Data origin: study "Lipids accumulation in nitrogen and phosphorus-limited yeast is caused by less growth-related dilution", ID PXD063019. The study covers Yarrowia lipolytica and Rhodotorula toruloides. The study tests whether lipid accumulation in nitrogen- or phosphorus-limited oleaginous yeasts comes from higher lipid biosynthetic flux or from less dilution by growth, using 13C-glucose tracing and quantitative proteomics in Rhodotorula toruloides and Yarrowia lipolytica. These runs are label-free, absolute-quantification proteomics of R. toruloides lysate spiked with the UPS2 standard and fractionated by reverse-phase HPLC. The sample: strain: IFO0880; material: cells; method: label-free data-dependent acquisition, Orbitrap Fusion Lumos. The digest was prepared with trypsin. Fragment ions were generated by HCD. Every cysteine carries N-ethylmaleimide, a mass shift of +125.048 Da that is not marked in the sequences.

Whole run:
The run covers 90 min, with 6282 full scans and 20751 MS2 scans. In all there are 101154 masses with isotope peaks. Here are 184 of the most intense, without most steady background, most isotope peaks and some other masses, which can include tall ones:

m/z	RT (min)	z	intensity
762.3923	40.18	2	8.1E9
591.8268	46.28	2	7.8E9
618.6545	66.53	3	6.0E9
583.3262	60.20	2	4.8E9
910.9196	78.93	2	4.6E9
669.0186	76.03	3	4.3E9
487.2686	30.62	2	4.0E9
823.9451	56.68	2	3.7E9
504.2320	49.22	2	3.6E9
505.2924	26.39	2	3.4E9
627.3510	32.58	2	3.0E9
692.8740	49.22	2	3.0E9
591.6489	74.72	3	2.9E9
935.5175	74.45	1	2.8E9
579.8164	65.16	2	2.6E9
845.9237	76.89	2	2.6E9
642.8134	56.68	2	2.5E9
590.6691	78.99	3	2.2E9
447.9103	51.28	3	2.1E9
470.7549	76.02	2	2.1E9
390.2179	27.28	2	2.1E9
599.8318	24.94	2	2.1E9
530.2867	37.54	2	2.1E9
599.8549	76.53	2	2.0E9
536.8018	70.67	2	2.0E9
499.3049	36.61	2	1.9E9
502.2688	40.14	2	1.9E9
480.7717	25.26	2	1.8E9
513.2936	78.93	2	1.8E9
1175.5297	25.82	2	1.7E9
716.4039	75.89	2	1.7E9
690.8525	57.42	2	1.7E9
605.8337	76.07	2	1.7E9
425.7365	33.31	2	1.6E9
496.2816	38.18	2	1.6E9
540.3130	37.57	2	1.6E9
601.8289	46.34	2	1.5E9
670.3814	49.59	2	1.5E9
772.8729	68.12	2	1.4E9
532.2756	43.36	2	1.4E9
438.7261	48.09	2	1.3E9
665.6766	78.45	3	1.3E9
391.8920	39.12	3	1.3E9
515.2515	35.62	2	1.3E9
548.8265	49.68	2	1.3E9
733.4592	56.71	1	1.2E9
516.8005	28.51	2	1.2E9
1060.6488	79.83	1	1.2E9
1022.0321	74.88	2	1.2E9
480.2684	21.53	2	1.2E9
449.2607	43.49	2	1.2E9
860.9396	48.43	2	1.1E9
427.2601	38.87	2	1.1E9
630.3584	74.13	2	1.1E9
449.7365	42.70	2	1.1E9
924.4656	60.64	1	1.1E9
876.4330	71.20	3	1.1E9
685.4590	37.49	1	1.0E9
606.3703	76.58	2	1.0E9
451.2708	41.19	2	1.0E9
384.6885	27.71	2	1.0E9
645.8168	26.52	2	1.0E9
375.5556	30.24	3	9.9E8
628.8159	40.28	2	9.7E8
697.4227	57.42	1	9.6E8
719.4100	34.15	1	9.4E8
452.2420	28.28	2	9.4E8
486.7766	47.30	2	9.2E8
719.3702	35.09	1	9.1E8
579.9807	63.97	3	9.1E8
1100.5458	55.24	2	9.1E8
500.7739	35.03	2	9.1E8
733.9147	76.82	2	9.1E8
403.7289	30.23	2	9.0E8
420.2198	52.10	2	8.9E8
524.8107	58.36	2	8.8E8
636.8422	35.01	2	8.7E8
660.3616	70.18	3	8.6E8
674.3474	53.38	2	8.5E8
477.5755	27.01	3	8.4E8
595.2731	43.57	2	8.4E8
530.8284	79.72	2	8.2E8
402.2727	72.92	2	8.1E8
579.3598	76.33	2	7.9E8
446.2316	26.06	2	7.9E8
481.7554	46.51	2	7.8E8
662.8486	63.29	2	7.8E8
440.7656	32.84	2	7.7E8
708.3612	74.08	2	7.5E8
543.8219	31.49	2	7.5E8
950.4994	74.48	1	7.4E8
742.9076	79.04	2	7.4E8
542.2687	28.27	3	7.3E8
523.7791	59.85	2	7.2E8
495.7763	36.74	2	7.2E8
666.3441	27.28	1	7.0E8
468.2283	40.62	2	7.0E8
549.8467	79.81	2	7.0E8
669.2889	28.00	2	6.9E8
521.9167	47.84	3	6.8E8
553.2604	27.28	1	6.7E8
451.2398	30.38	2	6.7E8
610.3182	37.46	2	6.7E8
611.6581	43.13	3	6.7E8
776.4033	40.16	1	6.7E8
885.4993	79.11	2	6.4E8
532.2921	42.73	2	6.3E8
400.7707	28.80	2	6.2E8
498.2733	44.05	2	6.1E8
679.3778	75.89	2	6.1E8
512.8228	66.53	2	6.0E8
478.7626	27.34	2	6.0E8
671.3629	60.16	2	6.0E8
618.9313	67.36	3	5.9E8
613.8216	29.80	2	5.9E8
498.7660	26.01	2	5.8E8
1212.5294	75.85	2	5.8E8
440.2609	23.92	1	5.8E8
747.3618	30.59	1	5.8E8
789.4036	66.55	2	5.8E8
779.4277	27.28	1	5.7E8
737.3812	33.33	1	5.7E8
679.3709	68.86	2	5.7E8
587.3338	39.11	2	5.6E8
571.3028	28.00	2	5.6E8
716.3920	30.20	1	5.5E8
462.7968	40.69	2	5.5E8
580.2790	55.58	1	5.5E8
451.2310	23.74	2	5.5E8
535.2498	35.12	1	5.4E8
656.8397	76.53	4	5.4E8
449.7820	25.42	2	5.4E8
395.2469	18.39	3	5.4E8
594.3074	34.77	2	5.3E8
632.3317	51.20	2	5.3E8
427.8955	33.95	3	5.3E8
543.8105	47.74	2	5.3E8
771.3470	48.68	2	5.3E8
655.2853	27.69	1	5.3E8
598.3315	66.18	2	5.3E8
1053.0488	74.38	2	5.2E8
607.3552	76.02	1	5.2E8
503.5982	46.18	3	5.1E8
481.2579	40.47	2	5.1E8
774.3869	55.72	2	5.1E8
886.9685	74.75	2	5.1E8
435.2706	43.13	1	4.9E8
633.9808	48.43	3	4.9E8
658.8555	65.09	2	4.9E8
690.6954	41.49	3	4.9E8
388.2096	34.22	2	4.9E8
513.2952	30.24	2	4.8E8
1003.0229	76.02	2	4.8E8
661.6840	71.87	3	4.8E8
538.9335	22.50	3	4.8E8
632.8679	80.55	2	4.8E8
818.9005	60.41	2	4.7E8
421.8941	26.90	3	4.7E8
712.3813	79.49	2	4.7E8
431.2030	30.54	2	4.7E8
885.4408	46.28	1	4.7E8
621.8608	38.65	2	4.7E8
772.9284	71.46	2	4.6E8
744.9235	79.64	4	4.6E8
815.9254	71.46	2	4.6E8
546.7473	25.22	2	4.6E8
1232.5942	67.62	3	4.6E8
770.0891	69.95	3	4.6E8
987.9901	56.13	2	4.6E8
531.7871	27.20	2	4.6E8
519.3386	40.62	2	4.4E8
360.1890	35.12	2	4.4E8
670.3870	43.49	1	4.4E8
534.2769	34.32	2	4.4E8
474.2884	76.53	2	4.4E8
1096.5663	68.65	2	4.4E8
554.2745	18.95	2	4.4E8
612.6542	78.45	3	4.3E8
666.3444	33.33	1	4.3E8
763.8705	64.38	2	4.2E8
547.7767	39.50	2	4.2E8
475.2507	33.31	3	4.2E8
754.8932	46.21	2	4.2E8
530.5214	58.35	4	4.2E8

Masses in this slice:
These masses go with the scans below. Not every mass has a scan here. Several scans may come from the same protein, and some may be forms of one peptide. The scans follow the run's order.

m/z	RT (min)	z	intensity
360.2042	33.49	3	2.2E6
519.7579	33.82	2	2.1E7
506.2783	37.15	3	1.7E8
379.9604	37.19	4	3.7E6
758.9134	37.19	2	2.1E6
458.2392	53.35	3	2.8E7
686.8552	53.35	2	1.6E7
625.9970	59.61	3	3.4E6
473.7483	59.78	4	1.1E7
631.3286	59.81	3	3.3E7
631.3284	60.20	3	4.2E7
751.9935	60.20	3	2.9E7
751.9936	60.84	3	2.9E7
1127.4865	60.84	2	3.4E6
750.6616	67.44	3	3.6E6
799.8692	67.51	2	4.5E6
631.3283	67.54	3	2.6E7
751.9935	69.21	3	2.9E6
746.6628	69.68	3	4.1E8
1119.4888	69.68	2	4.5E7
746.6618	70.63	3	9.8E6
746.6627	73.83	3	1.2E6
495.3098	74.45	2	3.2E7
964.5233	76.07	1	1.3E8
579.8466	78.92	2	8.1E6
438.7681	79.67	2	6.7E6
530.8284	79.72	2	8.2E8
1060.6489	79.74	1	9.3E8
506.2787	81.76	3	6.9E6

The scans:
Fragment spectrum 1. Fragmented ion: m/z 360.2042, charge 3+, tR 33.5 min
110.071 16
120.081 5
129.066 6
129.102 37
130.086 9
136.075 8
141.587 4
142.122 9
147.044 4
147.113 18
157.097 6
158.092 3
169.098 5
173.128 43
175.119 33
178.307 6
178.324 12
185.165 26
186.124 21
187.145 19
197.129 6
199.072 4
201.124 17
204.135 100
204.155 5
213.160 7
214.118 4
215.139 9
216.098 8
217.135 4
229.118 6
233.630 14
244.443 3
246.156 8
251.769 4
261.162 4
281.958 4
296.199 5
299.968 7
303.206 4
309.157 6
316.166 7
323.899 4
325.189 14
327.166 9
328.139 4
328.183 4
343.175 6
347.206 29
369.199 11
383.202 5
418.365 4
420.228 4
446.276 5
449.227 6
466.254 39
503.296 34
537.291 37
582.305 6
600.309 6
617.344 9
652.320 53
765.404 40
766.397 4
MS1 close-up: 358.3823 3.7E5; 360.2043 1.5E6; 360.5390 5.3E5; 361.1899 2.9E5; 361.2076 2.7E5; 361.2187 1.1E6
Sequence: ITVIDAPGHR
P(correct): 0.99
Protein: Elongation factor 1-alpha (AAT19DRAFT_12693, A0A2T0AH02)
Peak labels:
mz,ion
110.071,H immonium
158.092,y1-NH3
175.119,y1
187.145,a2
197.129,b2-H2O
215.139,b2
233.630,y4^2
296.199,b3-H2O
369.199,y3
383.202,y7^2
449.227,y4-NH3
466.254,y4
537.291,y5
652.320,y6
765.404,y7

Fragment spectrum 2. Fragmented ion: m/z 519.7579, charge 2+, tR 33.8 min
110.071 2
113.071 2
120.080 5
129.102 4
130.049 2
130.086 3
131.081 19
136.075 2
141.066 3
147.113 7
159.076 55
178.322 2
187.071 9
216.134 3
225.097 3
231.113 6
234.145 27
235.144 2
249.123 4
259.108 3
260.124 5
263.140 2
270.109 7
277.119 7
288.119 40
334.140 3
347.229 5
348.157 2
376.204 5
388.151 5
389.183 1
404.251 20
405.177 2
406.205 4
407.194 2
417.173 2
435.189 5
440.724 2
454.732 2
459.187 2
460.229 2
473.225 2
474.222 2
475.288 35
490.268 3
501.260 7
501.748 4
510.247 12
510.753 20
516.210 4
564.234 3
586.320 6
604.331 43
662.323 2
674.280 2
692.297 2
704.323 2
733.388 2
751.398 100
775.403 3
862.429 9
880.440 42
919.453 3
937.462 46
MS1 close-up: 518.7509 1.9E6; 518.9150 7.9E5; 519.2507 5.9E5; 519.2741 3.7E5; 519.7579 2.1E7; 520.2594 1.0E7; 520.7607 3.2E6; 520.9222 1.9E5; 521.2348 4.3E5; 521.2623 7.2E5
Sequence: TGEFEAGISK
P(correct): 0.99
Protein: Elongation factor 1-alpha (AAT19DRAFT_12693, A0A2T0AH02)
Peak labels:
mz,ion
120.080,F immonium
129.102,y1-H2O
130.086,y1-NH3
131.081,a2
141.066,b2-H2O
147.113,y1
159.076,b2
187.071,internal-GE
216.134,y2-H2O
234.145,y2
249.123,internal-EF-CO
259.108,internal-EF-H2O
260.124,a3
270.109,b3-H2O
277.119,internal-EF
288.119,b3
334.140,internal-GEF
347.229,y3
348.157,internal-FEA
376.204,y7^2
404.251,y4
405.177,internal-FEAG
407.194,a4
417.173,b4-H2O
435.189,b4
440.724,y8^2
460.229,y9-H2O^2
475.288,y5
510.753,parent-H2O^2
564.234,b5
586.320,y6-H2O
604.331,y6
674.280,b7-H2O
733.388,y7-H2O
751.398,y7
862.429,y8-H2O
880.440,y8
919.453,y9-H2O
937.462,y9

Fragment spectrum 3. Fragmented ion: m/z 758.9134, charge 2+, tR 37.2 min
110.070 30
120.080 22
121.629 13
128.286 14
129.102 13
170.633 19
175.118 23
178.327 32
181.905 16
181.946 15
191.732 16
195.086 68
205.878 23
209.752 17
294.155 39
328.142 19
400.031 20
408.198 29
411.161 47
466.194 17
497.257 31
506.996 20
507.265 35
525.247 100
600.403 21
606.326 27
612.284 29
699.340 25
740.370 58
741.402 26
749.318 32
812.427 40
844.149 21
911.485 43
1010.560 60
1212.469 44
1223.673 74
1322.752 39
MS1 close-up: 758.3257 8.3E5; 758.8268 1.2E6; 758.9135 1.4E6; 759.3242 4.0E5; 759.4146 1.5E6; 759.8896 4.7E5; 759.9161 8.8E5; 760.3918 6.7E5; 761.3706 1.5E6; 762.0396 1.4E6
Sequence: GHVNVVVIGHVDSGK
P(correct): 0.99
Protein: Elongation factor 1-alpha (AAT19DRAFT_12693, A0A2T0AH02)
Peak labels:
mz,ion
110.070,H immonium
129.102,y1-H2O
195.086,b2
294.155,b3
408.198,b4
507.265,b5
606.326,b6
699.340,y7
812.427,y8
911.485,y9
1010.560,y10
1223.673,y12
1322.752,y13

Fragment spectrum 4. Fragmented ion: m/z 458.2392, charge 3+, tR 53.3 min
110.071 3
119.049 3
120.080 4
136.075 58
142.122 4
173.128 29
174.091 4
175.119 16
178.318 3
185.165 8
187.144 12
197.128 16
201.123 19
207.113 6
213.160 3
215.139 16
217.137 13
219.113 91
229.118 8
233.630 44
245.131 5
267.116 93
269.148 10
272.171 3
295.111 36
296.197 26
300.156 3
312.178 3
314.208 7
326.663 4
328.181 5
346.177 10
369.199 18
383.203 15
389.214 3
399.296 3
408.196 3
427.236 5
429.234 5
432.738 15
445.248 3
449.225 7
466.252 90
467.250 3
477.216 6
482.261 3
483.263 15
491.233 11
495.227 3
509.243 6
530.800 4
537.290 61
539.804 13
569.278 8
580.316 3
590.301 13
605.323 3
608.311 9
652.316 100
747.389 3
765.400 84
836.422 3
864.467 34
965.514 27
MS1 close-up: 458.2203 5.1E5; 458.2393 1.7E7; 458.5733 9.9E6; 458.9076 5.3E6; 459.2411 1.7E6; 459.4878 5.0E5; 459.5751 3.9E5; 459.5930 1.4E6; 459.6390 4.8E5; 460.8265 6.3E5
Compared with scan 1, the neutral mass is about 294.10 Da heavier. Shared peaks include that scan's y1, y3, y4, y4^2, y5, y6, y7 and y7^2. Moved by the same mass: that scan's b2 to 509.243 (b4 here).
Sequence: YMITVIDAPGHR
P(correct): 0.99
Protein: Elongation factor 1-alpha (AAT19DRAFT_12693, A0A2T0AH02)
Peak labels:
mz,ion
110.071,H immonium
136.075,Y immonium
173.128,internal-TV-CO
175.119,y1
185.165,internal-VI-CO
187.144,internal-IT-CO
197.128,internal-IT-H2O
201.123,internal-TV
213.160,internal-VI
215.139,internal-IT
217.137,internal-MI-CO
229.118,internal-ID
233.630,y4^2
245.131,internal-MI
267.116,a2
269.148,y5^2
295.111,b2
296.197,internal-ITV-H2O
300.156,internal-IDA
312.178,y2
314.208,internal-ITV
326.663,y6^2
346.177,internal-MIT
369.199,y3
383.203,y7^2
408.196,b3
429.234,internal-TVID
432.738,y8^2
445.248,internal-MITV
449.225,y4-NH3
466.252,y4
483.263,y9^2
491.233,b4-H2O
509.243,b4
530.800,y10-H2O^2
537.290,y5
539.804,y10^2
580.316,a5
590.301,b5-H2O
605.323,y11^2
608.311,b5
652.316,y6
747.389,y7-H2O
765.400,y7
836.422,b7
864.467,y8
965.514,y9

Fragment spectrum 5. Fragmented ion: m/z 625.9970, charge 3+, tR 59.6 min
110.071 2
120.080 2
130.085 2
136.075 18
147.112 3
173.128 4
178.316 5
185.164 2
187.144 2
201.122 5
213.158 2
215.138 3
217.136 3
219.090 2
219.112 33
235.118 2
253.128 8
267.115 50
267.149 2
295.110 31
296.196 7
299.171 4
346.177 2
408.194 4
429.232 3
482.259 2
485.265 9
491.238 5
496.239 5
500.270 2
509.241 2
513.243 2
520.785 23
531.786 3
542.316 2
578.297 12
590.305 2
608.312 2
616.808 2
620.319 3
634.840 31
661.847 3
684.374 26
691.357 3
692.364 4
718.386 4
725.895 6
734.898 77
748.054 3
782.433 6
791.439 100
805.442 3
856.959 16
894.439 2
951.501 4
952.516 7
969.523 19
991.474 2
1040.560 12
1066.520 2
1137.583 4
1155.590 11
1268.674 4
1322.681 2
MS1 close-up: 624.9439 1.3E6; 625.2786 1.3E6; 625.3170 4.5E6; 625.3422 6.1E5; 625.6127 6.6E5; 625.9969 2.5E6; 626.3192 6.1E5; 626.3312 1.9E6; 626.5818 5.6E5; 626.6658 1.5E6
Compared with scan 4, this peptide measures about 503.27 Da heavier. Shared peaks include scan 4's b2, b3, b4 and b5. Moved by the same mass, divided by the ion's charge: that scan's y4 to 969.523 (y8 here), y4^2 to 485.265 (y8^2 here), y5 to 1040.560 (y9 here), y5^2 to 520.785 (y9^2 here), y6 to 1155.590 (y10 here).
Sequence: YMITVIDAPGHRDFIK
P(correct): 0.99
Protein: Elongation factor 1-alpha (AAT19DRAFT_12693, A0A2T0AH02)
Peak labels:
mz,ion
110.071,H immonium
120.080,F immonium
130.085,y1-NH3
136.075,Y immonium
147.112,y1
173.128,internal-TV-CO
185.164,internal-VI-CO
187.144,internal-IT-CO
201.122,internal-TV
213.158,internal-VI
215.138,internal-IT
267.115,a2
295.110,b2
346.177,internal-MIT
408.194,b3
429.232,internal-TVID
485.265,y8^2
509.241,b4
520.785,y9^2
578.297,y10^2
590.305,b5-H2O
608.312,b5
620.319,parent-NH3^3
634.840,y11^2
684.374,y12^2
725.895,y13-H2O^2
734.898,y13^2
782.433,y14-H2O^2
791.439,y14^2
856.959,y15^2
969.523,y8
1040.560,y9
1137.583,y10-H2O
1155.590,y10
1268.674,y11

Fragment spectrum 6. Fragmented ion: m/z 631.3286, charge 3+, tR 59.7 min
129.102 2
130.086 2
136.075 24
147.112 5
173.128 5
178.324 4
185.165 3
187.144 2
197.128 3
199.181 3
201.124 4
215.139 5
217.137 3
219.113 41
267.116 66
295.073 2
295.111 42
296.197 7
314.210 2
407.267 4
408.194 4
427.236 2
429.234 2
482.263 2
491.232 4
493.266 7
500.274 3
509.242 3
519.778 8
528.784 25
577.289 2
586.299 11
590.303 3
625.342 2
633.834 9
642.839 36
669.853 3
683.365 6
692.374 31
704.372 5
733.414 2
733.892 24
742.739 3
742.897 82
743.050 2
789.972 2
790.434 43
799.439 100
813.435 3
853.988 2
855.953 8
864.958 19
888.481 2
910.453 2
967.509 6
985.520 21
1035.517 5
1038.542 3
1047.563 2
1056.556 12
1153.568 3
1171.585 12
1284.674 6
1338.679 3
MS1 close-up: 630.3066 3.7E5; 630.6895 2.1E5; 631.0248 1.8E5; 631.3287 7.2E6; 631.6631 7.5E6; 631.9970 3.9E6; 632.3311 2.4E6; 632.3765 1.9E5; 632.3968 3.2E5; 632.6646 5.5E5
Compared with scan 5, the neutral mass is about 15.99 Da heavier. The peaks in common include scan 5's b2, b3, b4 and y1. Moved by the same mass, divided by the ion's charge: scan 5's y8 to 985.520, y8^2 to 493.266, y9 to 1056.556, y9^2 to 528.784, y10 to 1171.585.
Sequence: YMITVIDAPGH(+15.99)RDFIK
P(correct): 0.55
Not ruled out: YMITVIDAP(+15.99)GHRDFIK (confidence 0.15)
Same sequence; the site is what is uncertain.
Protein: Elongation factor 1-alpha (AAT19DRAFT_12693, A0A2T0AH02), if the peptide is right
Peak labels for the first candidate:
mz,ion
129.102,y1-H2O
130.086,y1-NH3
136.075,Y immonium
147.112,y1
173.128,internal-TV-CO
187.144,internal-IT-CO
197.128,internal-IT-H2O
201.124,internal-TV
215.139,internal-IT
267.116,a2
295.111,b2
296.197,internal-ITV-H2O
314.210,internal-ITV
407.267,y3
408.194,b3
429.234,internal-TVID
491.232,b4-H2O
493.266,y8^2
509.242,b4
519.778,y9-H2O^2
528.784,y9^2
577.289,y10-H2O^2
586.299,y10^2
590.303,b5-H2O
633.834,y11-H2O^2
642.839,y11^2
683.365,y12-H2O^2
692.374,y12^2
733.892,y13-H2O^2
742.897,y13^2
790.434,y14-H2O^2
799.439,y14^2
813.435,y6-H2O
855.953,y15-H2O^2
864.958,y15^2
967.509,y8-H2O
985.520,y8
1038.542,y9-H2O
1056.556,y9
1153.568,y10-H2O
1171.585,y10
1284.674,y11

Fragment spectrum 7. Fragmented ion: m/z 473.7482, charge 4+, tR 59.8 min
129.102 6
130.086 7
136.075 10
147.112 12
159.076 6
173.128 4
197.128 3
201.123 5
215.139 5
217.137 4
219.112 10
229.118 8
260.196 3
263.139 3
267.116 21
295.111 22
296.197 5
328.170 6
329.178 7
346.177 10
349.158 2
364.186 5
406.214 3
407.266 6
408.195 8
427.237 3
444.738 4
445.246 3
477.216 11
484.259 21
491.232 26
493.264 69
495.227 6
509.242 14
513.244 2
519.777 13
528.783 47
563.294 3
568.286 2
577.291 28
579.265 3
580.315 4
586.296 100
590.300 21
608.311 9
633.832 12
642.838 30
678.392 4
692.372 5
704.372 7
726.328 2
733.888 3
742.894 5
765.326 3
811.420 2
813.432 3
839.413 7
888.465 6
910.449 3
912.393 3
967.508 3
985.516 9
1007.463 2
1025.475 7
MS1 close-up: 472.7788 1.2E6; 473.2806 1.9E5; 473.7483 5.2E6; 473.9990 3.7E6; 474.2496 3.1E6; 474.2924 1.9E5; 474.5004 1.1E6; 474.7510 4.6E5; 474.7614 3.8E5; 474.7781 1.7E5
Against scan 5, the neutral mass is about 15.99 Da heavier. The peaks in common include that scan's b2, b3, b4, b5 and y1. Shifted by that mass, divided by the ion's charge: that scan's y8 to 985.516, y8^2 to 493.264, y9^2 to 528.783, y10^2 to 586.296, y11^2 to 642.838.
Sequence: YMITVIDAPGH(+15.99)RDFIK
P(correct): 0.70
Protein: Elongation factor 1-alpha (AAT19DRAFT_12693, A0A2T0AH02), if the peptide is right
Peak labels:
mz,ion
129.102,y1-H2O
130.086,y1-NH3
136.075,Y immonium
147.112,y1
173.128,internal-TV-CO
197.128,internal-IT-H2O
201.123,internal-TV
215.139,internal-IT
229.118,internal-ID
260.196,y2
267.116,a2
295.111,b2
328.170,internal-MIT-H2O
329.178,y8^3
346.177,internal-MIT
407.266,y3
408.195,b3
444.738,y7^2
445.246,internal-MITV
484.259,y8-H2O^2
491.232,b4-H2O
493.264,y8^2
509.242,b4
519.777,y9-H2O^2
528.783,y9^2
577.291,y10-H2O^2
579.265,internal-PGH(+15.99)RD
580.315,a5
586.296,y10^2
590.300,b5-H2O
608.311,b5
633.832,y11-H2O^2
642.838,y11^2
678.392,y5
692.372,y12^2
726.328,internal-PGH(+15.99)RDF
733.888,y13-H2O^2
742.894,y13^2
813.432,y6-H2O
888.465,y7
967.508,y8-H2O
985.516,y8

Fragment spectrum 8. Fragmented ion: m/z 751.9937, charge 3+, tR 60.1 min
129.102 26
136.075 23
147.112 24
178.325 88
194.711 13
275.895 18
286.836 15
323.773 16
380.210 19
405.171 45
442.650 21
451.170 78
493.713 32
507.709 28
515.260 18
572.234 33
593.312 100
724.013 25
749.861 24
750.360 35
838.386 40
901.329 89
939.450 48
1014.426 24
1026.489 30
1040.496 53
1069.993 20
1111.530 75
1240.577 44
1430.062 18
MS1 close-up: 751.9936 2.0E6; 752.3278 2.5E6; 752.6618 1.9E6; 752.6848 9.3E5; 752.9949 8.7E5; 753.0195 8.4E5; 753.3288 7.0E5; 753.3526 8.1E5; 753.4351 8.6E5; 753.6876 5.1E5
Sequence: SGWHGDNM(+15.99)IEATTNMPWYK
P(correct): 0.35
Not ruled out: SGW(+15.99)HGDNMIEATTNMPWYK (confidence 0.30); SGWH(+15.99)GDNMIEATTNMPWYK (confidence 0.25)
Same sequence; the site is what is uncertain.
Protein: Elongation factor 1-alpha (AAT19DRAFT_12693, A0A2T0AH02)
Peak labels for the first candidate:
mz,ion
129.102,y1-H2O
136.075,Y immonium
147.112,y1
442.650,b8-NH3^2
451.170,b8^2
507.709,b9^2
572.234,b10^2
593.312,y4
838.386,y6
901.329,b8
939.450,y7
1014.426,b9
1040.496,y8
1111.530,y9
1240.577,y10

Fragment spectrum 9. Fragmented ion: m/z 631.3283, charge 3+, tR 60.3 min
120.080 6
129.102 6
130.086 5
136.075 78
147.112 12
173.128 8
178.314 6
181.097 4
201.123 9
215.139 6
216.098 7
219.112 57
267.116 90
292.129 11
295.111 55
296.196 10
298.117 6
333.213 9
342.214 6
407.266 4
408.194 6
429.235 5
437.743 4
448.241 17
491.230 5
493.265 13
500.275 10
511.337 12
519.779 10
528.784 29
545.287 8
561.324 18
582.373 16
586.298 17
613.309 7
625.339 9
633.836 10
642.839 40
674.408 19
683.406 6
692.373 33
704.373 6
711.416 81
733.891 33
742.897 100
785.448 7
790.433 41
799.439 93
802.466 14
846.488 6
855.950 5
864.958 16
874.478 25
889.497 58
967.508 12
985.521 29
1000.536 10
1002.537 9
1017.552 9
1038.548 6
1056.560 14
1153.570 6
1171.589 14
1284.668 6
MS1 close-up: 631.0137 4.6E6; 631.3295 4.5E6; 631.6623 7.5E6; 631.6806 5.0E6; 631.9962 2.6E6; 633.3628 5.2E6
Sequence: YMITVIDAP(+15.99)GHRDFIK
P(correct): 0.45
Not ruled out: YMITVIDAPGH(+15.99)RDFIK (confidence 0.25)
Same sequence; the site is what is uncertain.
Protein: Elongation factor 1-alpha (AAT19DRAFT_12693, A0A2T0AH02), if the peptide is right
Peak labels for the first candidate:
mz,ion
120.080,F immonium
129.102,y1-H2O
130.086,y1-NH3
136.075,Y immonium
147.112,y1
173.128,internal-TV-CO
201.123,internal-TV
215.139,internal-IT
267.116,a2
295.111,b2
407.266,y3
408.194,b3
429.235,internal-TVID
491.230,b4-H2O
493.265,y8^2
519.779,y9-H2O^2
528.784,y9^2
586.298,y10^2
633.836,y11-H2O^2
642.839,y11^2
692.373,y12^2
733.891,y13-H2O^2
742.897,y13^2
790.433,y14-H2O^2
799.439,y14^2
855.950,y15-H2O^2
864.958,y15^2
967.508,y8-H2O
985.521,y8
1038.548,y9-H2O
1056.560,y9
1153.570,y10-H2O
1171.589,y10
1284.668,y11

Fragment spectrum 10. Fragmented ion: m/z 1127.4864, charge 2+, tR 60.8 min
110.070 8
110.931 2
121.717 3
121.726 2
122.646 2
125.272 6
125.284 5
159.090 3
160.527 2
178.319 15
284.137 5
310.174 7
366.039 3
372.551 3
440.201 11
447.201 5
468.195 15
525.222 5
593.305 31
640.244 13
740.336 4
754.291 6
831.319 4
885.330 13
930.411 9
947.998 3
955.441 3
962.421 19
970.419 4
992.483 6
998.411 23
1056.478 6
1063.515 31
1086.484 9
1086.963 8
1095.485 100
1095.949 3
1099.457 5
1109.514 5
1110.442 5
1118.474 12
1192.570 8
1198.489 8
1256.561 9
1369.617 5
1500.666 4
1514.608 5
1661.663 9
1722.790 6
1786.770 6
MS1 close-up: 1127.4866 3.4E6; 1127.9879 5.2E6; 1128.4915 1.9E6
Sequence: SGWHGDNMIEATTNM(+15.99)PWYK
P(correct): 0.99
Protein: Elongation factor 1-alpha (AAT19DRAFT_12693, A0A2T0AH02)
Peak labels:
mz,ion
110.070,H immonium
159.090,W immonium
284.137,internal-PW
310.174,y2
440.201,a4
447.201,internal-PWY
468.195,b4
525.222,b5
593.305,y4
640.244,b6
740.336,y5
754.291,b7
885.330,b8
955.441,y7
962.421,y16^2
970.419,a9
992.483,y8-CH4SO
998.411,b9
1056.478,y8
1063.515,y9-CH4SO
1095.485,parent-CH4SO^2
1109.514,y9-H2O
1110.442,b10-NH3
1118.474,parent-H2O^2
1198.489,b11
1256.561,y10
1500.666,y12
1514.608,b14
1661.663,b15
1786.770,y15

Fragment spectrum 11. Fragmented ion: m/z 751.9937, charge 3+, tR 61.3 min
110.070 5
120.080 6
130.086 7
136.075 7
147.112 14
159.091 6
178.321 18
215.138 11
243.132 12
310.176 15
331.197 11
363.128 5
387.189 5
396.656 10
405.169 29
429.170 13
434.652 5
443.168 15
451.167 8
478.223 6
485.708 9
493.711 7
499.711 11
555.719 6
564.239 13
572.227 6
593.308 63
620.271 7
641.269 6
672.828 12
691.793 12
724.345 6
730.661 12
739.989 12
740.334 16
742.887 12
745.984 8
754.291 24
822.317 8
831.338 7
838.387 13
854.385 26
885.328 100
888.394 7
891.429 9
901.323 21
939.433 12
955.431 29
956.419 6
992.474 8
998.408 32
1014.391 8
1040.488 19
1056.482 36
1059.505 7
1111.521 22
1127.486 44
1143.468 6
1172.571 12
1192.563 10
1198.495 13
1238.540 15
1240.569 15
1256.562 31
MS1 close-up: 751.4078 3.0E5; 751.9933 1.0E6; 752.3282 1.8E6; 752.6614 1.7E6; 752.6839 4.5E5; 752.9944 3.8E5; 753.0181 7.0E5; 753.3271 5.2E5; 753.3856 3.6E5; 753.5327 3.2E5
The same neutral mass as scan 10, in a different charge state and at about the same time. The peaks in common include scan 10's b9, b11, y2, y4, y5, y7, y8 and y10.
Sequence: SGWHGDNMIEATTNM(+15.99)PWYK
P(correct): 0.95
Protein: Elongation factor 1-alpha (AAT19DRAFT_12693, A0A2T0AH02)
Peak labels:
mz,ion
110.070,H immonium
130.086,y1-NH3
136.075,Y immonium
147.112,y1
159.091,W immonium
215.138,internal-IE-CO
243.132,internal-IE
310.176,y2
434.652,b8-NH3^2
443.168,b8^2
478.223,y7^2
499.711,b9^2
555.719,b10-NH3^2
564.239,b10^2
593.308,y4
620.271,y10-NH3^2
641.269,b12-H2O^2
691.793,b13-H2O^2
730.661,parent-CH4SO^3
740.334,y5
745.984,parent-H2O^3
754.291,b7
831.338,b15^2
854.385,y6
885.328,b8
891.429,y7-CH4SO
955.431,y7
998.408,b9
1056.482,y8
1127.486,parent^2
1192.563,y10-CH4SO
1198.495,b11
1238.540,y10-H2O
1256.562,y10

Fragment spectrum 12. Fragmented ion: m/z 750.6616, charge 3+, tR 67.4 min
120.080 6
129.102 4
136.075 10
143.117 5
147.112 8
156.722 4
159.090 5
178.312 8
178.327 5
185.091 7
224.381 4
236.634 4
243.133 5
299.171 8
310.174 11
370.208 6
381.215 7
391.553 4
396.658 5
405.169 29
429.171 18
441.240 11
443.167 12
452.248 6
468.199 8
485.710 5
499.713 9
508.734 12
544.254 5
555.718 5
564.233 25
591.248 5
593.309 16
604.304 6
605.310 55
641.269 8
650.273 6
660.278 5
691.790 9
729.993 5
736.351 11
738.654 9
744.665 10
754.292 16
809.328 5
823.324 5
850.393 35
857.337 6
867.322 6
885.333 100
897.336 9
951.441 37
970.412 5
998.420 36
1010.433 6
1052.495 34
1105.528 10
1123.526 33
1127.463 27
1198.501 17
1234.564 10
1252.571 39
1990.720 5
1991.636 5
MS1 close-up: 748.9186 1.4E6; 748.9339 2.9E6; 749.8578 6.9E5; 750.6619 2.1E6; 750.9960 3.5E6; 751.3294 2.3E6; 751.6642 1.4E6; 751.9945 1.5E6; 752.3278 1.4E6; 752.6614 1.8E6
Sequence: SGWHGDNMIEPTANM(+15.99)PWYK
P(correct): 0.85
Protein: a variant or close relative of Elongation factor 1-alpha (AAT19DRAFT_12693, A0A2T0AH02)
Peak labels:
mz,ion
129.102,y1-H2O
136.075,Y immonium
147.112,y1
159.090,W immonium
243.133,internal-IE
310.174,y2
443.167,b8^2
468.199,b4
499.713,b9^2
555.718,b10-NH3^2
564.233,b10^2
593.309,y4
744.665,parent-H2O^3
754.292,b7
857.337,a8
867.322,b8-H2O
885.333,b8
998.420,b9
1123.526,y9
1127.463,b10
1234.564,y10-H2O
1252.571,y10

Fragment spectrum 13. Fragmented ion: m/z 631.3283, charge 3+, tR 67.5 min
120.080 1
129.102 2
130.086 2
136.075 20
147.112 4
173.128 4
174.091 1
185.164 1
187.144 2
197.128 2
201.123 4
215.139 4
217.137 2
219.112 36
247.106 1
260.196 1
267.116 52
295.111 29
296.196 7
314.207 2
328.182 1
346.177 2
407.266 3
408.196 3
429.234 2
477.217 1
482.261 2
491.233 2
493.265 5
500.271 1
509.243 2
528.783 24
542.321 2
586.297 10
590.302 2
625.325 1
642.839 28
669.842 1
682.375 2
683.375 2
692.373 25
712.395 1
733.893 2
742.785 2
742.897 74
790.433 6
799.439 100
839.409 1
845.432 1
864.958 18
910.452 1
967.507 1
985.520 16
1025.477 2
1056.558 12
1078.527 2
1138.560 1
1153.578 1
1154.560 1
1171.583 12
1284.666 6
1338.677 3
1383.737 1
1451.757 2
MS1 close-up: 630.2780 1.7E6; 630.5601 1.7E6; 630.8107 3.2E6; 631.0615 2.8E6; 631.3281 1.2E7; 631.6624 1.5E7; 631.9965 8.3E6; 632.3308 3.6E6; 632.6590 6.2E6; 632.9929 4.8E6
Sequence: YMITVIDAP(+15.99)GHRDFIK
P(correct): 0.45
Not ruled out: YMITVIDAPGH(+15.99)RDFIK (confidence 0.25)
Same sequence; the site is what is uncertain.
Protein: Elongation factor 1-alpha (AAT19DRAFT_12693, A0A2T0AH02), if the peptide is right
Peak labels for the first candidate:
mz,ion
120.080,F immonium
129.102,y1-H2O
130.086,y1-NH3
136.075,Y immonium
147.112,y1
173.128,internal-TV-CO
187.144,internal-IT-CO
197.128,internal-IT-H2O
201.123,internal-TV
215.139,internal-IT
260.196,y2
267.116,a2
295.111,b2
296.196,internal-ITV-H2O
314.207,internal-ITV
346.177,internal-MIT
407.266,y3
408.196,b3
429.234,internal-TVID
491.233,b4-H2O
493.265,y8^2
509.243,b4
528.783,y9^2
586.297,y10^2
590.302,b5-H2O
625.325,parent-H2O^3
642.839,y11^2
692.373,y12^2
733.893,y13-H2O^2
742.897,y13^2
790.433,y14-H2O^2
799.439,y14^2
864.958,y15^2
967.507,y8-H2O
985.520,y8
1056.558,y9
1153.578,y10-H2O
1154.560,y10-NH3
1171.583,y10
1284.666,y11
1383.737,y12

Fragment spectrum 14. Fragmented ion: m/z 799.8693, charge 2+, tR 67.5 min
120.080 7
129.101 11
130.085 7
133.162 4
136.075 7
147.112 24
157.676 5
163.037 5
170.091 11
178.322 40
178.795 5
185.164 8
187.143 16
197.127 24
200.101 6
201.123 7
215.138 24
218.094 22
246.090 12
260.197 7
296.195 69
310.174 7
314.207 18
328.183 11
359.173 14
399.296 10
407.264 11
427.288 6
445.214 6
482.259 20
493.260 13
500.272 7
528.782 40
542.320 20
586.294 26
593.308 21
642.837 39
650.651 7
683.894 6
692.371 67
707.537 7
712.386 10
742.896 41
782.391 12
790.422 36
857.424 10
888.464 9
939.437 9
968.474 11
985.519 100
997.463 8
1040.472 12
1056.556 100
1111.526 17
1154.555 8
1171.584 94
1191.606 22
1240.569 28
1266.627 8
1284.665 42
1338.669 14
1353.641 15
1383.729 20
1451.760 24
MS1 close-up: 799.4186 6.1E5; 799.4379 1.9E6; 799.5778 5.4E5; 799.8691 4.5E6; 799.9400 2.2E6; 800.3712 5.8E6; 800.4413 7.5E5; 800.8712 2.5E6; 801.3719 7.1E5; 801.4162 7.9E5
Compared with scan 11, the neutral mass is about 655.24 Da lighter. Recurring here: that scan's y1, y2 and y4.
Sequence: NMIEATTNMPWYK
P(correct): 0.90
Protein: Elongation factor 1-alpha (AAT19DRAFT_12693, A0A2T0AH02)
Peak labels:
mz,ion
129.101,y1-H2O
130.085,y1-NH3
136.075,Y immonium
147.112,y1
218.094,a2
246.090,b2
310.174,y2
359.173,b3
593.308,y4
939.437,y7
1040.472,y8
1111.526,y9
1240.569,y10
1353.641,y11

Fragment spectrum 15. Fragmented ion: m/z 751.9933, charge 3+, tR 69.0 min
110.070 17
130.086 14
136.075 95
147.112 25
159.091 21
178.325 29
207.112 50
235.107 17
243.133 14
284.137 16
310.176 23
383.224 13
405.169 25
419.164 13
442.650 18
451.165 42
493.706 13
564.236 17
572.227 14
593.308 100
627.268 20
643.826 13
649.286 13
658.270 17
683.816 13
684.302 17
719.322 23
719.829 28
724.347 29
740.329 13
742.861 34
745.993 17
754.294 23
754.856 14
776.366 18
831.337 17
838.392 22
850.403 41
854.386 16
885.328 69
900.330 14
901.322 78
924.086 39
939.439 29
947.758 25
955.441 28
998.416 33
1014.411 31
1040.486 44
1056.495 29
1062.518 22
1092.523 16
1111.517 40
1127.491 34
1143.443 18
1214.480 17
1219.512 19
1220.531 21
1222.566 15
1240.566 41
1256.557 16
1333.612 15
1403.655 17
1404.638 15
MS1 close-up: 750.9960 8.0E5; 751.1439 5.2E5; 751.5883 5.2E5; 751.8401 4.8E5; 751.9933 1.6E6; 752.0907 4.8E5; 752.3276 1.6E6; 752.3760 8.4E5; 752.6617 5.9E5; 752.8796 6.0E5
The same neutral mass as scan 10, at another charge, but 8 min later. A modification may sit on another residue here, which would move the fragments between the two sites. The peaks in common include scan 10's b7, y2 and y4.
Sequence: SGWHGDNM(+15.99)IEATTNMPWYK
P(correct): 0.90
Protein: Elongation factor 1-alpha (AAT19DRAFT_12693, A0A2T0AH02)
Peak labels:
mz,ion
110.070,H immonium
130.086,y1-NH3
136.075,Y immonium
147.112,y1
159.091,W immonium
243.133,internal-IE
284.137,internal-PW
310.176,y2
442.650,b8-NH3^2
451.165,b8^2
572.227,b10^2
593.308,y4
658.270,b12^2
724.347,y5
745.993,parent-H2O^3
754.294,b7
831.337,b15^2
838.392,y6
901.322,b8
939.439,y7
1014.411,b9
1040.486,y8
1111.517,y9
1127.491,parent^2
1143.443,b10
1214.480,b11
1222.566,y10-H2O
1240.566,y10

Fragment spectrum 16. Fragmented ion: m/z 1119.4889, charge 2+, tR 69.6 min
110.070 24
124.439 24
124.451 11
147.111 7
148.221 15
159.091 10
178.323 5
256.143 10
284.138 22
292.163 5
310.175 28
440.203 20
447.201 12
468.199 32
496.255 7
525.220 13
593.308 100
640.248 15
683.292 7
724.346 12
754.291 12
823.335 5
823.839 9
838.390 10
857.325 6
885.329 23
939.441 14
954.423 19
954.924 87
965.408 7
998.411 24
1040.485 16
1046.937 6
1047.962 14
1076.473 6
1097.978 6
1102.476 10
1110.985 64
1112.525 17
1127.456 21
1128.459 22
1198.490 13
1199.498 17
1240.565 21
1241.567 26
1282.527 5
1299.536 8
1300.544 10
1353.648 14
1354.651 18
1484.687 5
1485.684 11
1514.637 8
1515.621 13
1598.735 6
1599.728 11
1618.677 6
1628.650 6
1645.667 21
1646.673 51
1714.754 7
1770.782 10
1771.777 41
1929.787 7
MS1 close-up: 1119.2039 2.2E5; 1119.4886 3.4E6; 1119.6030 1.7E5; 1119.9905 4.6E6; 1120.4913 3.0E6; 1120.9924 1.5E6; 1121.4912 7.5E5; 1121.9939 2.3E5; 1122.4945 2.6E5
Relative to scan 15, this peptide measures about 15.99 Da lighter. The peaks in common include that scan's y1, y2, y4, y5, y6, y7, y8 and y10. Moved by the same mass, divided by the ion's charge: that scan's b8 to 885.329, b9 to 998.411, b10 to 1127.456, b11 to 1198.490, b15^2 to 823.335.
Sequence: SGWHGDNMIEATTNMPWYK
P(correct): 0.99
Protein: Elongation factor 1-alpha (AAT19DRAFT_12693, A0A2T0AH02)
Peak labels:
mz,ion
110.070,H immonium
147.111,y1
159.091,W immonium
256.143,internal-PW-CO
284.138,internal-PW
292.163,y2-H2O
310.175,y2
440.203,a4
447.201,internal-PWY
468.199,b4
496.255,y3
525.220,b5
593.308,y4
640.248,b6
724.346,y5
754.291,b7
823.335,b15^2
823.839,b15^2 M+1
838.390,y6
885.329,b8
939.441,y7
954.423,y16^2
998.411,b9
1040.485,y8
1110.985,parent-NH3^2
1127.456,b10
1128.459,b10 M+1
1198.490,b11
1199.498,b11 M+1
1240.565,y10
1241.567,y10 M+1
1299.536,b12
1300.544,b12 M+1
1353.648,y11
1354.651,y11 M+1
1484.687,y12
1514.637,b14
1598.735,y13
1628.650,b15-NH3
1645.667,b15
1770.782,y15

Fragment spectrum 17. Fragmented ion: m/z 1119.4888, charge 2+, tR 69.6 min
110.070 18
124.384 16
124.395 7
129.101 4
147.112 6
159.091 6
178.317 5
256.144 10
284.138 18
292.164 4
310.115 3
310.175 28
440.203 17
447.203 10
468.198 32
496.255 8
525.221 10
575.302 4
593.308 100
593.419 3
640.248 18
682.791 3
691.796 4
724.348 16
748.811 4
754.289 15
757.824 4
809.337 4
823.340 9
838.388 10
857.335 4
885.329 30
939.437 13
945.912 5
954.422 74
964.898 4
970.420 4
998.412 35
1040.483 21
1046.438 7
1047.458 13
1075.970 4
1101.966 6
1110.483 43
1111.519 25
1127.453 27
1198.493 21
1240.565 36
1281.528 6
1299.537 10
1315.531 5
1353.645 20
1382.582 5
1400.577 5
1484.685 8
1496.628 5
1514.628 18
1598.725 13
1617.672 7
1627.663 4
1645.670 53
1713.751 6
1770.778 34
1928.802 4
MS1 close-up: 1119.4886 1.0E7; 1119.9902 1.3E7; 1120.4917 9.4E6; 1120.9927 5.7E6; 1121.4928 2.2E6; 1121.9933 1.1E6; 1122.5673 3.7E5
Same precursor as scan 16 and at about the same time. The peaks in common include that scan's y7, y8, y10, y11, y12, y13, y15 and y16^2.
Sequence: SGWHGDNMIEATTNMPWYK
P(correct): 0.99
Protein: Elongation factor 1-alpha (AAT19DRAFT_12693, A0A2T0AH02)
Peak labels:
mz,ion
110.070,H immonium
129.101,y1-H2O
147.112,y1
159.091,W immonium
256.144,internal-PW-CO
284.138,internal-PW
292.164,y2-H2O
310.115,internal-HGD
310.175,y2
440.203,a4
447.203,internal-PWY
468.198,b4
496.255,y3
525.221,b5
593.308,y4
640.248,b6
691.796,b13-H2O^2
724.348,y5
748.811,b14-H2O^2
754.289,b7
757.824,b14^2
823.340,b15^2
838.388,y6
857.335,a8
885.329,b8
939.437,y7
945.912,y16-NH3^2
954.422,y16^2
964.898,b17^2
970.420,a9
998.412,b9
1040.483,y8
1046.438,b18^2
1047.458,y17^2
1075.970,y18^2
1110.483,parent-H2O^2
1111.519,y9
1127.453,b10
1198.493,b11
1240.565,y10
1281.528,b12-H2O
1299.537,b12
1353.645,y11
1382.582,b13-H2O
1400.577,b13
1484.685,y12
1496.628,b14-H2O
1514.628,b14
1598.725,y13
1617.672,a15
1627.663,b15-H2O
1645.670,b15
1713.751,y14
1770.778,y15
1928.802,b17

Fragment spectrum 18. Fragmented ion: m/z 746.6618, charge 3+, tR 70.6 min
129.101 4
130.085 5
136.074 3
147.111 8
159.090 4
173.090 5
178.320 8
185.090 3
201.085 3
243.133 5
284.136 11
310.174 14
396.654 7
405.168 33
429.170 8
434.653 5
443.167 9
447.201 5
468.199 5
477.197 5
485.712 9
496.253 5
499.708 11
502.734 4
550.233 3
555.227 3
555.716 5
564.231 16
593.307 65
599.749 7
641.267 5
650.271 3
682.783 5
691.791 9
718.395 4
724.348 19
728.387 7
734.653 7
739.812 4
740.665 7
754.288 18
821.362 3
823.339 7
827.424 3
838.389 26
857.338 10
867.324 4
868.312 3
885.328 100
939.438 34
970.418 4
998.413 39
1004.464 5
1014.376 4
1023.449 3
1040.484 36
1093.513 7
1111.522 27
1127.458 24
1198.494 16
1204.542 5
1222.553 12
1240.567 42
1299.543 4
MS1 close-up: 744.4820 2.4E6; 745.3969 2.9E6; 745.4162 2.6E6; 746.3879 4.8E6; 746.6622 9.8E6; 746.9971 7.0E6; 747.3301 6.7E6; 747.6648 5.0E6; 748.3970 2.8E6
Same neutral mass as scan 16, in a different charge state. Shared peaks include scan 16's y2, y3, y4, y5, y6, y7, y8 and y10.
Sequence: SGWHGDNMIEATTNMPWYK
P(correct): 0.99
Protein: Elongation factor 1-alpha (AAT19DRAFT_12693, A0A2T0AH02)
Peak labels:
mz,ion
129.101,y1-H2O
130.085,y1-NH3
136.074,Y immonium
147.111,y1
159.090,W immonium
173.090,internal-AT
201.085,internal-EA
243.133,internal-IE
284.136,internal-PW
310.174,y2
434.653,b8-NH3^2
443.167,b8^2
447.201,internal-PWY
468.199,b4
496.253,y3
499.708,b9^2
555.227,b10-H2O^2
555.716,b10-NH3^2
564.231,b10^2
593.307,y4
599.749,b11^2
641.267,b12-H2O^2
650.271,b12^2
691.791,b13-H2O^2
724.348,y5
740.665,parent-H2O^3
754.288,b7
821.362,y6-NH3
823.339,b15^2
838.389,y6
857.338,a8
867.324,b8-H2O
868.312,b8-NH3
885.328,b8
939.438,y7
970.418,a9
998.413,b9
1023.449,y8-NH3
1040.484,y8
1093.513,y9-H2O
1111.522,y9
1127.458,b10
1198.494,b11
1222.553,y10-H2O
1240.567,y10
1299.543,b12

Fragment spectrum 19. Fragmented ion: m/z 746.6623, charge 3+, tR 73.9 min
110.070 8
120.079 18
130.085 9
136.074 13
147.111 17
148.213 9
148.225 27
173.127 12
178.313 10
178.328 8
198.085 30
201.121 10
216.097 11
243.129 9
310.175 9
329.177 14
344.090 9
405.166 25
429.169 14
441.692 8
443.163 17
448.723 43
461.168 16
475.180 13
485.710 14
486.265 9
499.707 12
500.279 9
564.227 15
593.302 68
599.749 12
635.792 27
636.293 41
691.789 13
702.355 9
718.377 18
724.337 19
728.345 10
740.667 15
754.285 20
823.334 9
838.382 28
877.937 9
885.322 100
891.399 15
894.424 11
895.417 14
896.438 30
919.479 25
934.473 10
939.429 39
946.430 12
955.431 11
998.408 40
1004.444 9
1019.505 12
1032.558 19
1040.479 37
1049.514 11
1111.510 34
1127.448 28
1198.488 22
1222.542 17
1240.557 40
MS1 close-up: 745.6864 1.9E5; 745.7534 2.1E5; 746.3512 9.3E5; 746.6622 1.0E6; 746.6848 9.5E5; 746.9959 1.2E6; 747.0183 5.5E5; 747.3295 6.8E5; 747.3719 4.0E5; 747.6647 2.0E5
The same precursor as scan 18, but 3 min later. The peaks in common include scan 18's y2, y4, y5, y6, y7, y8, y9 and y10.
Sequence: SGWHGDNMIEATTNMPWYK
P(correct): 0.99
Protein: Elongation factor 1-alpha (AAT19DRAFT_12693, A0A2T0AH02)
Peak labels:
mz,ion
110.070,H immonium
130.085,y1-NH3
136.074,Y immonium
147.111,y1
198.085,internal-TN-H2O
216.097,internal-TN
310.175,y2
443.163,b8^2
499.707,b9^2
564.227,b10^2
593.302,y4
599.749,b11^2
691.789,b13-H2O^2
724.337,y5
754.285,b7
823.334,b15^2
838.382,y6
885.322,b8
939.429,y7
998.408,b9
1040.479,y8
1111.510,y9
1127.448,b10
1198.488,b11
1222.542,y10-H2O
1240.557,y10

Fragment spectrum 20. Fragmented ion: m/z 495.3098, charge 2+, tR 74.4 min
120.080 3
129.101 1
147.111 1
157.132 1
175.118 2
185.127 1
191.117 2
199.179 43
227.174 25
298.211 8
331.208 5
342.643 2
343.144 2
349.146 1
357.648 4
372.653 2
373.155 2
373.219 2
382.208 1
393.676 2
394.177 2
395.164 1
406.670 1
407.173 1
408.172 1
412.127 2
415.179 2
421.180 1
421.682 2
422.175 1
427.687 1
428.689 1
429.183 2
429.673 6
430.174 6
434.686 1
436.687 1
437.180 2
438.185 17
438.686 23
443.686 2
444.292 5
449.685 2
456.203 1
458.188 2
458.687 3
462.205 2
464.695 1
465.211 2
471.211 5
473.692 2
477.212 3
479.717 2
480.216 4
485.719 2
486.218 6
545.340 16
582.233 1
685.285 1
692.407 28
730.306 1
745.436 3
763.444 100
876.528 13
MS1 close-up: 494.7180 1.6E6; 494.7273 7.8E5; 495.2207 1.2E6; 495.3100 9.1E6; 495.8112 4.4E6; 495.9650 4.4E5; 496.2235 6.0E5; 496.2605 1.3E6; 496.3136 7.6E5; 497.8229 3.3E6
Sequence: LLAFTLGVR
P(correct): 0.99
Protein: Elongation factor 1-alpha (AAT19DRAFT_12693, A0A2T0AH02)
Peak labels:
mz,ion
120.080,F immonium
157.132,internal-LA-CO
175.118,y1
185.127,internal-LA
199.179,a2
227.174,b2
298.211,b3
331.208,y3
373.219,y7-H2O^2
444.292,y4
545.340,y5
692.407,y6
745.436,y7-H2O
763.444,y7
876.528,y8

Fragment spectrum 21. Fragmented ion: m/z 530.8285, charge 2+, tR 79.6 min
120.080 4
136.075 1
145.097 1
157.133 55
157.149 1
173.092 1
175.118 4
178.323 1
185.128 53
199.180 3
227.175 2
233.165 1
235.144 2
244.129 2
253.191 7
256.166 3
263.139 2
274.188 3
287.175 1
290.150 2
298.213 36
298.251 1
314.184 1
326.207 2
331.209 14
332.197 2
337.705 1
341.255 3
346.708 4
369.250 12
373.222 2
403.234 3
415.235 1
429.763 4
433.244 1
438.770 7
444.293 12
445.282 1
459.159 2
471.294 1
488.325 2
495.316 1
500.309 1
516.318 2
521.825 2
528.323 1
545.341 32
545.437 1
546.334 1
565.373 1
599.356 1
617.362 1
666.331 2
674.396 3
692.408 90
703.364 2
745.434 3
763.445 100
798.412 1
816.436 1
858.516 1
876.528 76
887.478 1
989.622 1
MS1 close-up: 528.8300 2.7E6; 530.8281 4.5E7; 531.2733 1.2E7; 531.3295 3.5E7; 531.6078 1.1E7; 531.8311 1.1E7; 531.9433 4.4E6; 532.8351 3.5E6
Against scan 20, this peptide measures about 71.04 Da heavier. The peaks in common include scan 20's y1, y3, y4, y5, y6, y7 and y8. Moved by the same mass: scan 20's b2 to 298.213 (b3 here), b3 to 369.250 (b4 here).
Sequence: ALLAFTLGVR
P(correct): 0.99
Protein: Elongation factor 1-alpha (AAT19DRAFT_12693, A0A2T0AH02)
Peak labels:
mz,ion
120.080,F immonium
157.133,a2
175.118,y1
185.128,b2
199.180,internal-LL-CO
227.175,internal-LL
274.188,y2
298.213,b3
314.184,y3-NH3
331.209,y3
332.197,internal-LAF
337.705,y6-H2O^2
341.255,a4
346.708,y6^2
369.250,b4
373.222,y7-H2O^2
429.763,y8-H2O^2
433.244,internal-LAFT
438.770,y8^2
444.293,y4
445.282,internal-LLAF
488.325,a5
495.316,y9^2
516.318,b5
521.825,parent-H2O^2
545.341,y5
599.356,b6-H2O
617.362,b6
674.396,y6-H2O
692.408,y6
745.434,y7-H2O
763.445,y7
858.516,y8-H2O
876.528,y8
989.622,y9

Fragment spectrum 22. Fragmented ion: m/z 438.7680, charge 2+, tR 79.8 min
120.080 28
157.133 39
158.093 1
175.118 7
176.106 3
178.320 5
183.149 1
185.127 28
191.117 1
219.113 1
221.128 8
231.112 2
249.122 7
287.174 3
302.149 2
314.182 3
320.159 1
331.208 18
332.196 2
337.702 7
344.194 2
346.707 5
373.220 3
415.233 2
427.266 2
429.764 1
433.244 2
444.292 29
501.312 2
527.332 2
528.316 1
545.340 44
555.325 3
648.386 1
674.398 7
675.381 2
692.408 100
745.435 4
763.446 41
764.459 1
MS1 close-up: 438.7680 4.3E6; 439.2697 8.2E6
Relative to scan 20, this peptide measures about 113.08 Da lighter. Recurring here: scan 20's y1, y3, y4, y5, y6 and y7. Moved by the same mass: that scan's b3 to 185.127 (b2 here).
Sequence: LAFTLGVR
P(correct): 0.99
Protein: Elongation factor 1-alpha (AAT19DRAFT_12693, A0A2T0AH02)
Peak labels:
mz,ion
120.080,F immonium
157.133,a2
158.093,y1-NH3
175.118,y1
185.127,b2
191.117,internal-AF-CO
219.113,internal-AF
221.128,internal-FT-CO
231.112,internal-FT-H2O
249.122,internal-FT
302.149,internal-AFT-H2O
320.159,internal-AFT
331.208,y3
332.196,b3
337.702,y6-H2O^2
346.707,y6^2
373.220,y7-H2O^2
415.233,b4-H2O
427.266,y4-NH3
429.764,parent-H2O^2
433.244,b4
444.292,y4
527.332,y5-H2O
528.316,b5-H2O
545.340,y5
674.398,y6-H2O
675.381,y6-NH3
692.408,y6
745.435,y7-H2O
763.446,y7

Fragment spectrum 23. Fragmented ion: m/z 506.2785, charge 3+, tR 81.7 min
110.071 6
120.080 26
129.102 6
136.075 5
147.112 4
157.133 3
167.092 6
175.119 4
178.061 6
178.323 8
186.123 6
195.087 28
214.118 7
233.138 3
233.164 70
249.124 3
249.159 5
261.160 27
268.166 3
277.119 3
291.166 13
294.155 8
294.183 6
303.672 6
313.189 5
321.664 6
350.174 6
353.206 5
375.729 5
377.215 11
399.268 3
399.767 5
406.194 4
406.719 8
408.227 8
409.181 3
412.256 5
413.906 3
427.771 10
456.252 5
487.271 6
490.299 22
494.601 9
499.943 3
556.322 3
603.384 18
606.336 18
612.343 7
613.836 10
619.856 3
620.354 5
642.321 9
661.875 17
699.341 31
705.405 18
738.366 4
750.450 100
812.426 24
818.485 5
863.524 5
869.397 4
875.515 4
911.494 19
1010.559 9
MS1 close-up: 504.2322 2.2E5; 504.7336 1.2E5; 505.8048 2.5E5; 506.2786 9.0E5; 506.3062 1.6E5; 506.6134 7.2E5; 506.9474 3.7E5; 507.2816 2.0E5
Same neutral mass as scan 3, at another charge, but 45 min later. Shared peaks include that scan's b2, b3, b6, y7, y8, y9 and y10.
Sequence: GHVNVVVIGHVDSGK
P(correct): 0.99
Protein: Elongation factor 1-alpha (AAT19DRAFT_12693, A0A2T0AH02)
Peak labels:
mz,ion
110.071,H immonium
129.102,y1-H2O
147.112,y1
167.092,a2
186.123,y2-H2O
195.087,b2
291.166,y3
294.155,b3
303.672,b6^2
313.189,internal-VNV
321.664,y6^2
350.174,y7^2
353.206,b7^2
406.194,y4
406.719,y8^2
409.181,internal-GHVD
412.256,internal-VNVV
456.252,y9^2
487.271,y14^3
556.322,b11^2
606.336,b6
612.343,y12^2
613.836,b12^2
642.321,y6
661.875,y13^2
699.341,y7
705.405,b7
812.426,y8
818.485,b8
875.515,b9
911.494,y9
1010.559,y10
Likely co-fragmented peptide: FIFLLTTR/2 at m/z 505.80, with y1 175.119, b2 261.160, y3 377.215, b3 408.227, y4 490.299, y5 603.384, y6 750.450

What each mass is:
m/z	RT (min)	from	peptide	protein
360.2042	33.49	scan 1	ITVIDAPGHR	Elongation factor 1-alpha (A0A2T0AH02)
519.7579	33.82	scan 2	TGEFEAGISK	Elongation factor 1-alpha (A0A2T0AH02)
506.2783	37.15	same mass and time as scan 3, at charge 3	GHVNVVVIGHVDSGK	Elongation factor 1-alpha (A0A2T0AH02)
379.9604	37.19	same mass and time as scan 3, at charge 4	GHVNVVVIGHVDSGK	Elongation factor 1-alpha (A0A2T0AH02)
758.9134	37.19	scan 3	GHVNVVVIGHVDSGK	Elongation factor 1-alpha (A0A2T0AH02)
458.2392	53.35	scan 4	YMITVIDAPGHR	Elongation factor 1-alpha (A0A2T0AH02)
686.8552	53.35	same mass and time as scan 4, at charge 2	YMITVIDAPGHR	Elongation factor 1-alpha (A0A2T0AH02)
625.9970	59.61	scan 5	YMITVIDAPGHRDFIK	Elongation factor 1-alpha (A0A2T0AH02)
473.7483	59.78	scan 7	YMITVIDAPGH(+15.99)RDFIK (uncertain)	Elongation factor 1-alpha (A0A2T0AH02), if the peptide is right
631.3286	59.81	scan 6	YMITVIDAPGH(+15.99)RDFIK (uncertain)	Elongation factor 1-alpha (A0A2T0AH02), if the peptide is right
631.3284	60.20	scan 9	YMITVIDAP(+15.99)GHRDFIK (only a guess)	Elongation factor 1-alpha (A0A2T0AH02), if the peptide is right
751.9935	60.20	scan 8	SGWHGDNM(+15.99)IEATTNMPWYK (site uncertain)	Elongation factor 1-alpha (A0A2T0AH02)
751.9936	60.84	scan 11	SGWHGDNMIEATTNM(+15.99)PWYK	Elongation factor 1-alpha (A0A2T0AH02)
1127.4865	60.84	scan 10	SGWHGDNMIEATTNM(+15.99)PWYK	Elongation factor 1-alpha (A0A2T0AH02)
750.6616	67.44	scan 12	SGWHGDNMIEPTANM(+15.99)PWYK	a variant or close relative of Elongation factor 1-alpha (A0A2T0AH02)
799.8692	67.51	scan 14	NMIEATTNMPWYK	Elongation factor 1-alpha (A0A2T0AH02)
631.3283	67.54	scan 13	YMITVIDAP(+15.99)GHRDFIK (only a guess)	Elongation factor 1-alpha (A0A2T0AH02), if the peptide is right
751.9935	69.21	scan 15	SGWHGDNM(+15.99)IEATTNMPWYK	Elongation factor 1-alpha (A0A2T0AH02)
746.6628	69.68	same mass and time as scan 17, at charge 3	SGWHGDNMIEATTNMPWYK	Elongation factor 1-alpha (A0A2T0AH02)
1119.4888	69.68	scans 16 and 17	SGWHGDNMIEATTNMPWYK	Elongation factor 1-alpha (A0A2T0AH02)
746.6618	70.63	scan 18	SGWHGDNMIEATTNMPWYK	Elongation factor 1-alpha (A0A2T0AH02)
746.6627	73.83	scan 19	SGWHGDNMIEATTNMPWYK	Elongation factor 1-alpha (A0A2T0AH02)
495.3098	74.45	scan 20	LLAFTLGVR	Elongation factor 1-alpha (A0A2T0AH02)
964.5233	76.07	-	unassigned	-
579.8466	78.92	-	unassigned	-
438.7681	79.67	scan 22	LAFTLGVR	Elongation factor 1-alpha (A0A2T0AH02)
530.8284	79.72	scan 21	ALLAFTLGVR	Elongation factor 1-alpha (A0A2T0AH02)
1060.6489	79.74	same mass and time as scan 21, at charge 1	ALLAFTLGVR	Elongation factor 1-alpha (A0A2T0AH02)
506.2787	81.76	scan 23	GHVNVVVIGHVDSGK	Elongation factor 1-alpha (A0A2T0AH02)

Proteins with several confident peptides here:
- Scans 1, 2, 3, 4, 5, 8, 10, 11, 12, 14, 15, 16, 17, 18, 19, 20, 21, 22 and 23: 11 peptides of Elongation factor 1-alpha (AAT19DRAFT_12693, A0A2T0AH02) or of its close relatives. Scans 6, 7, 9 and 13 may belong here too.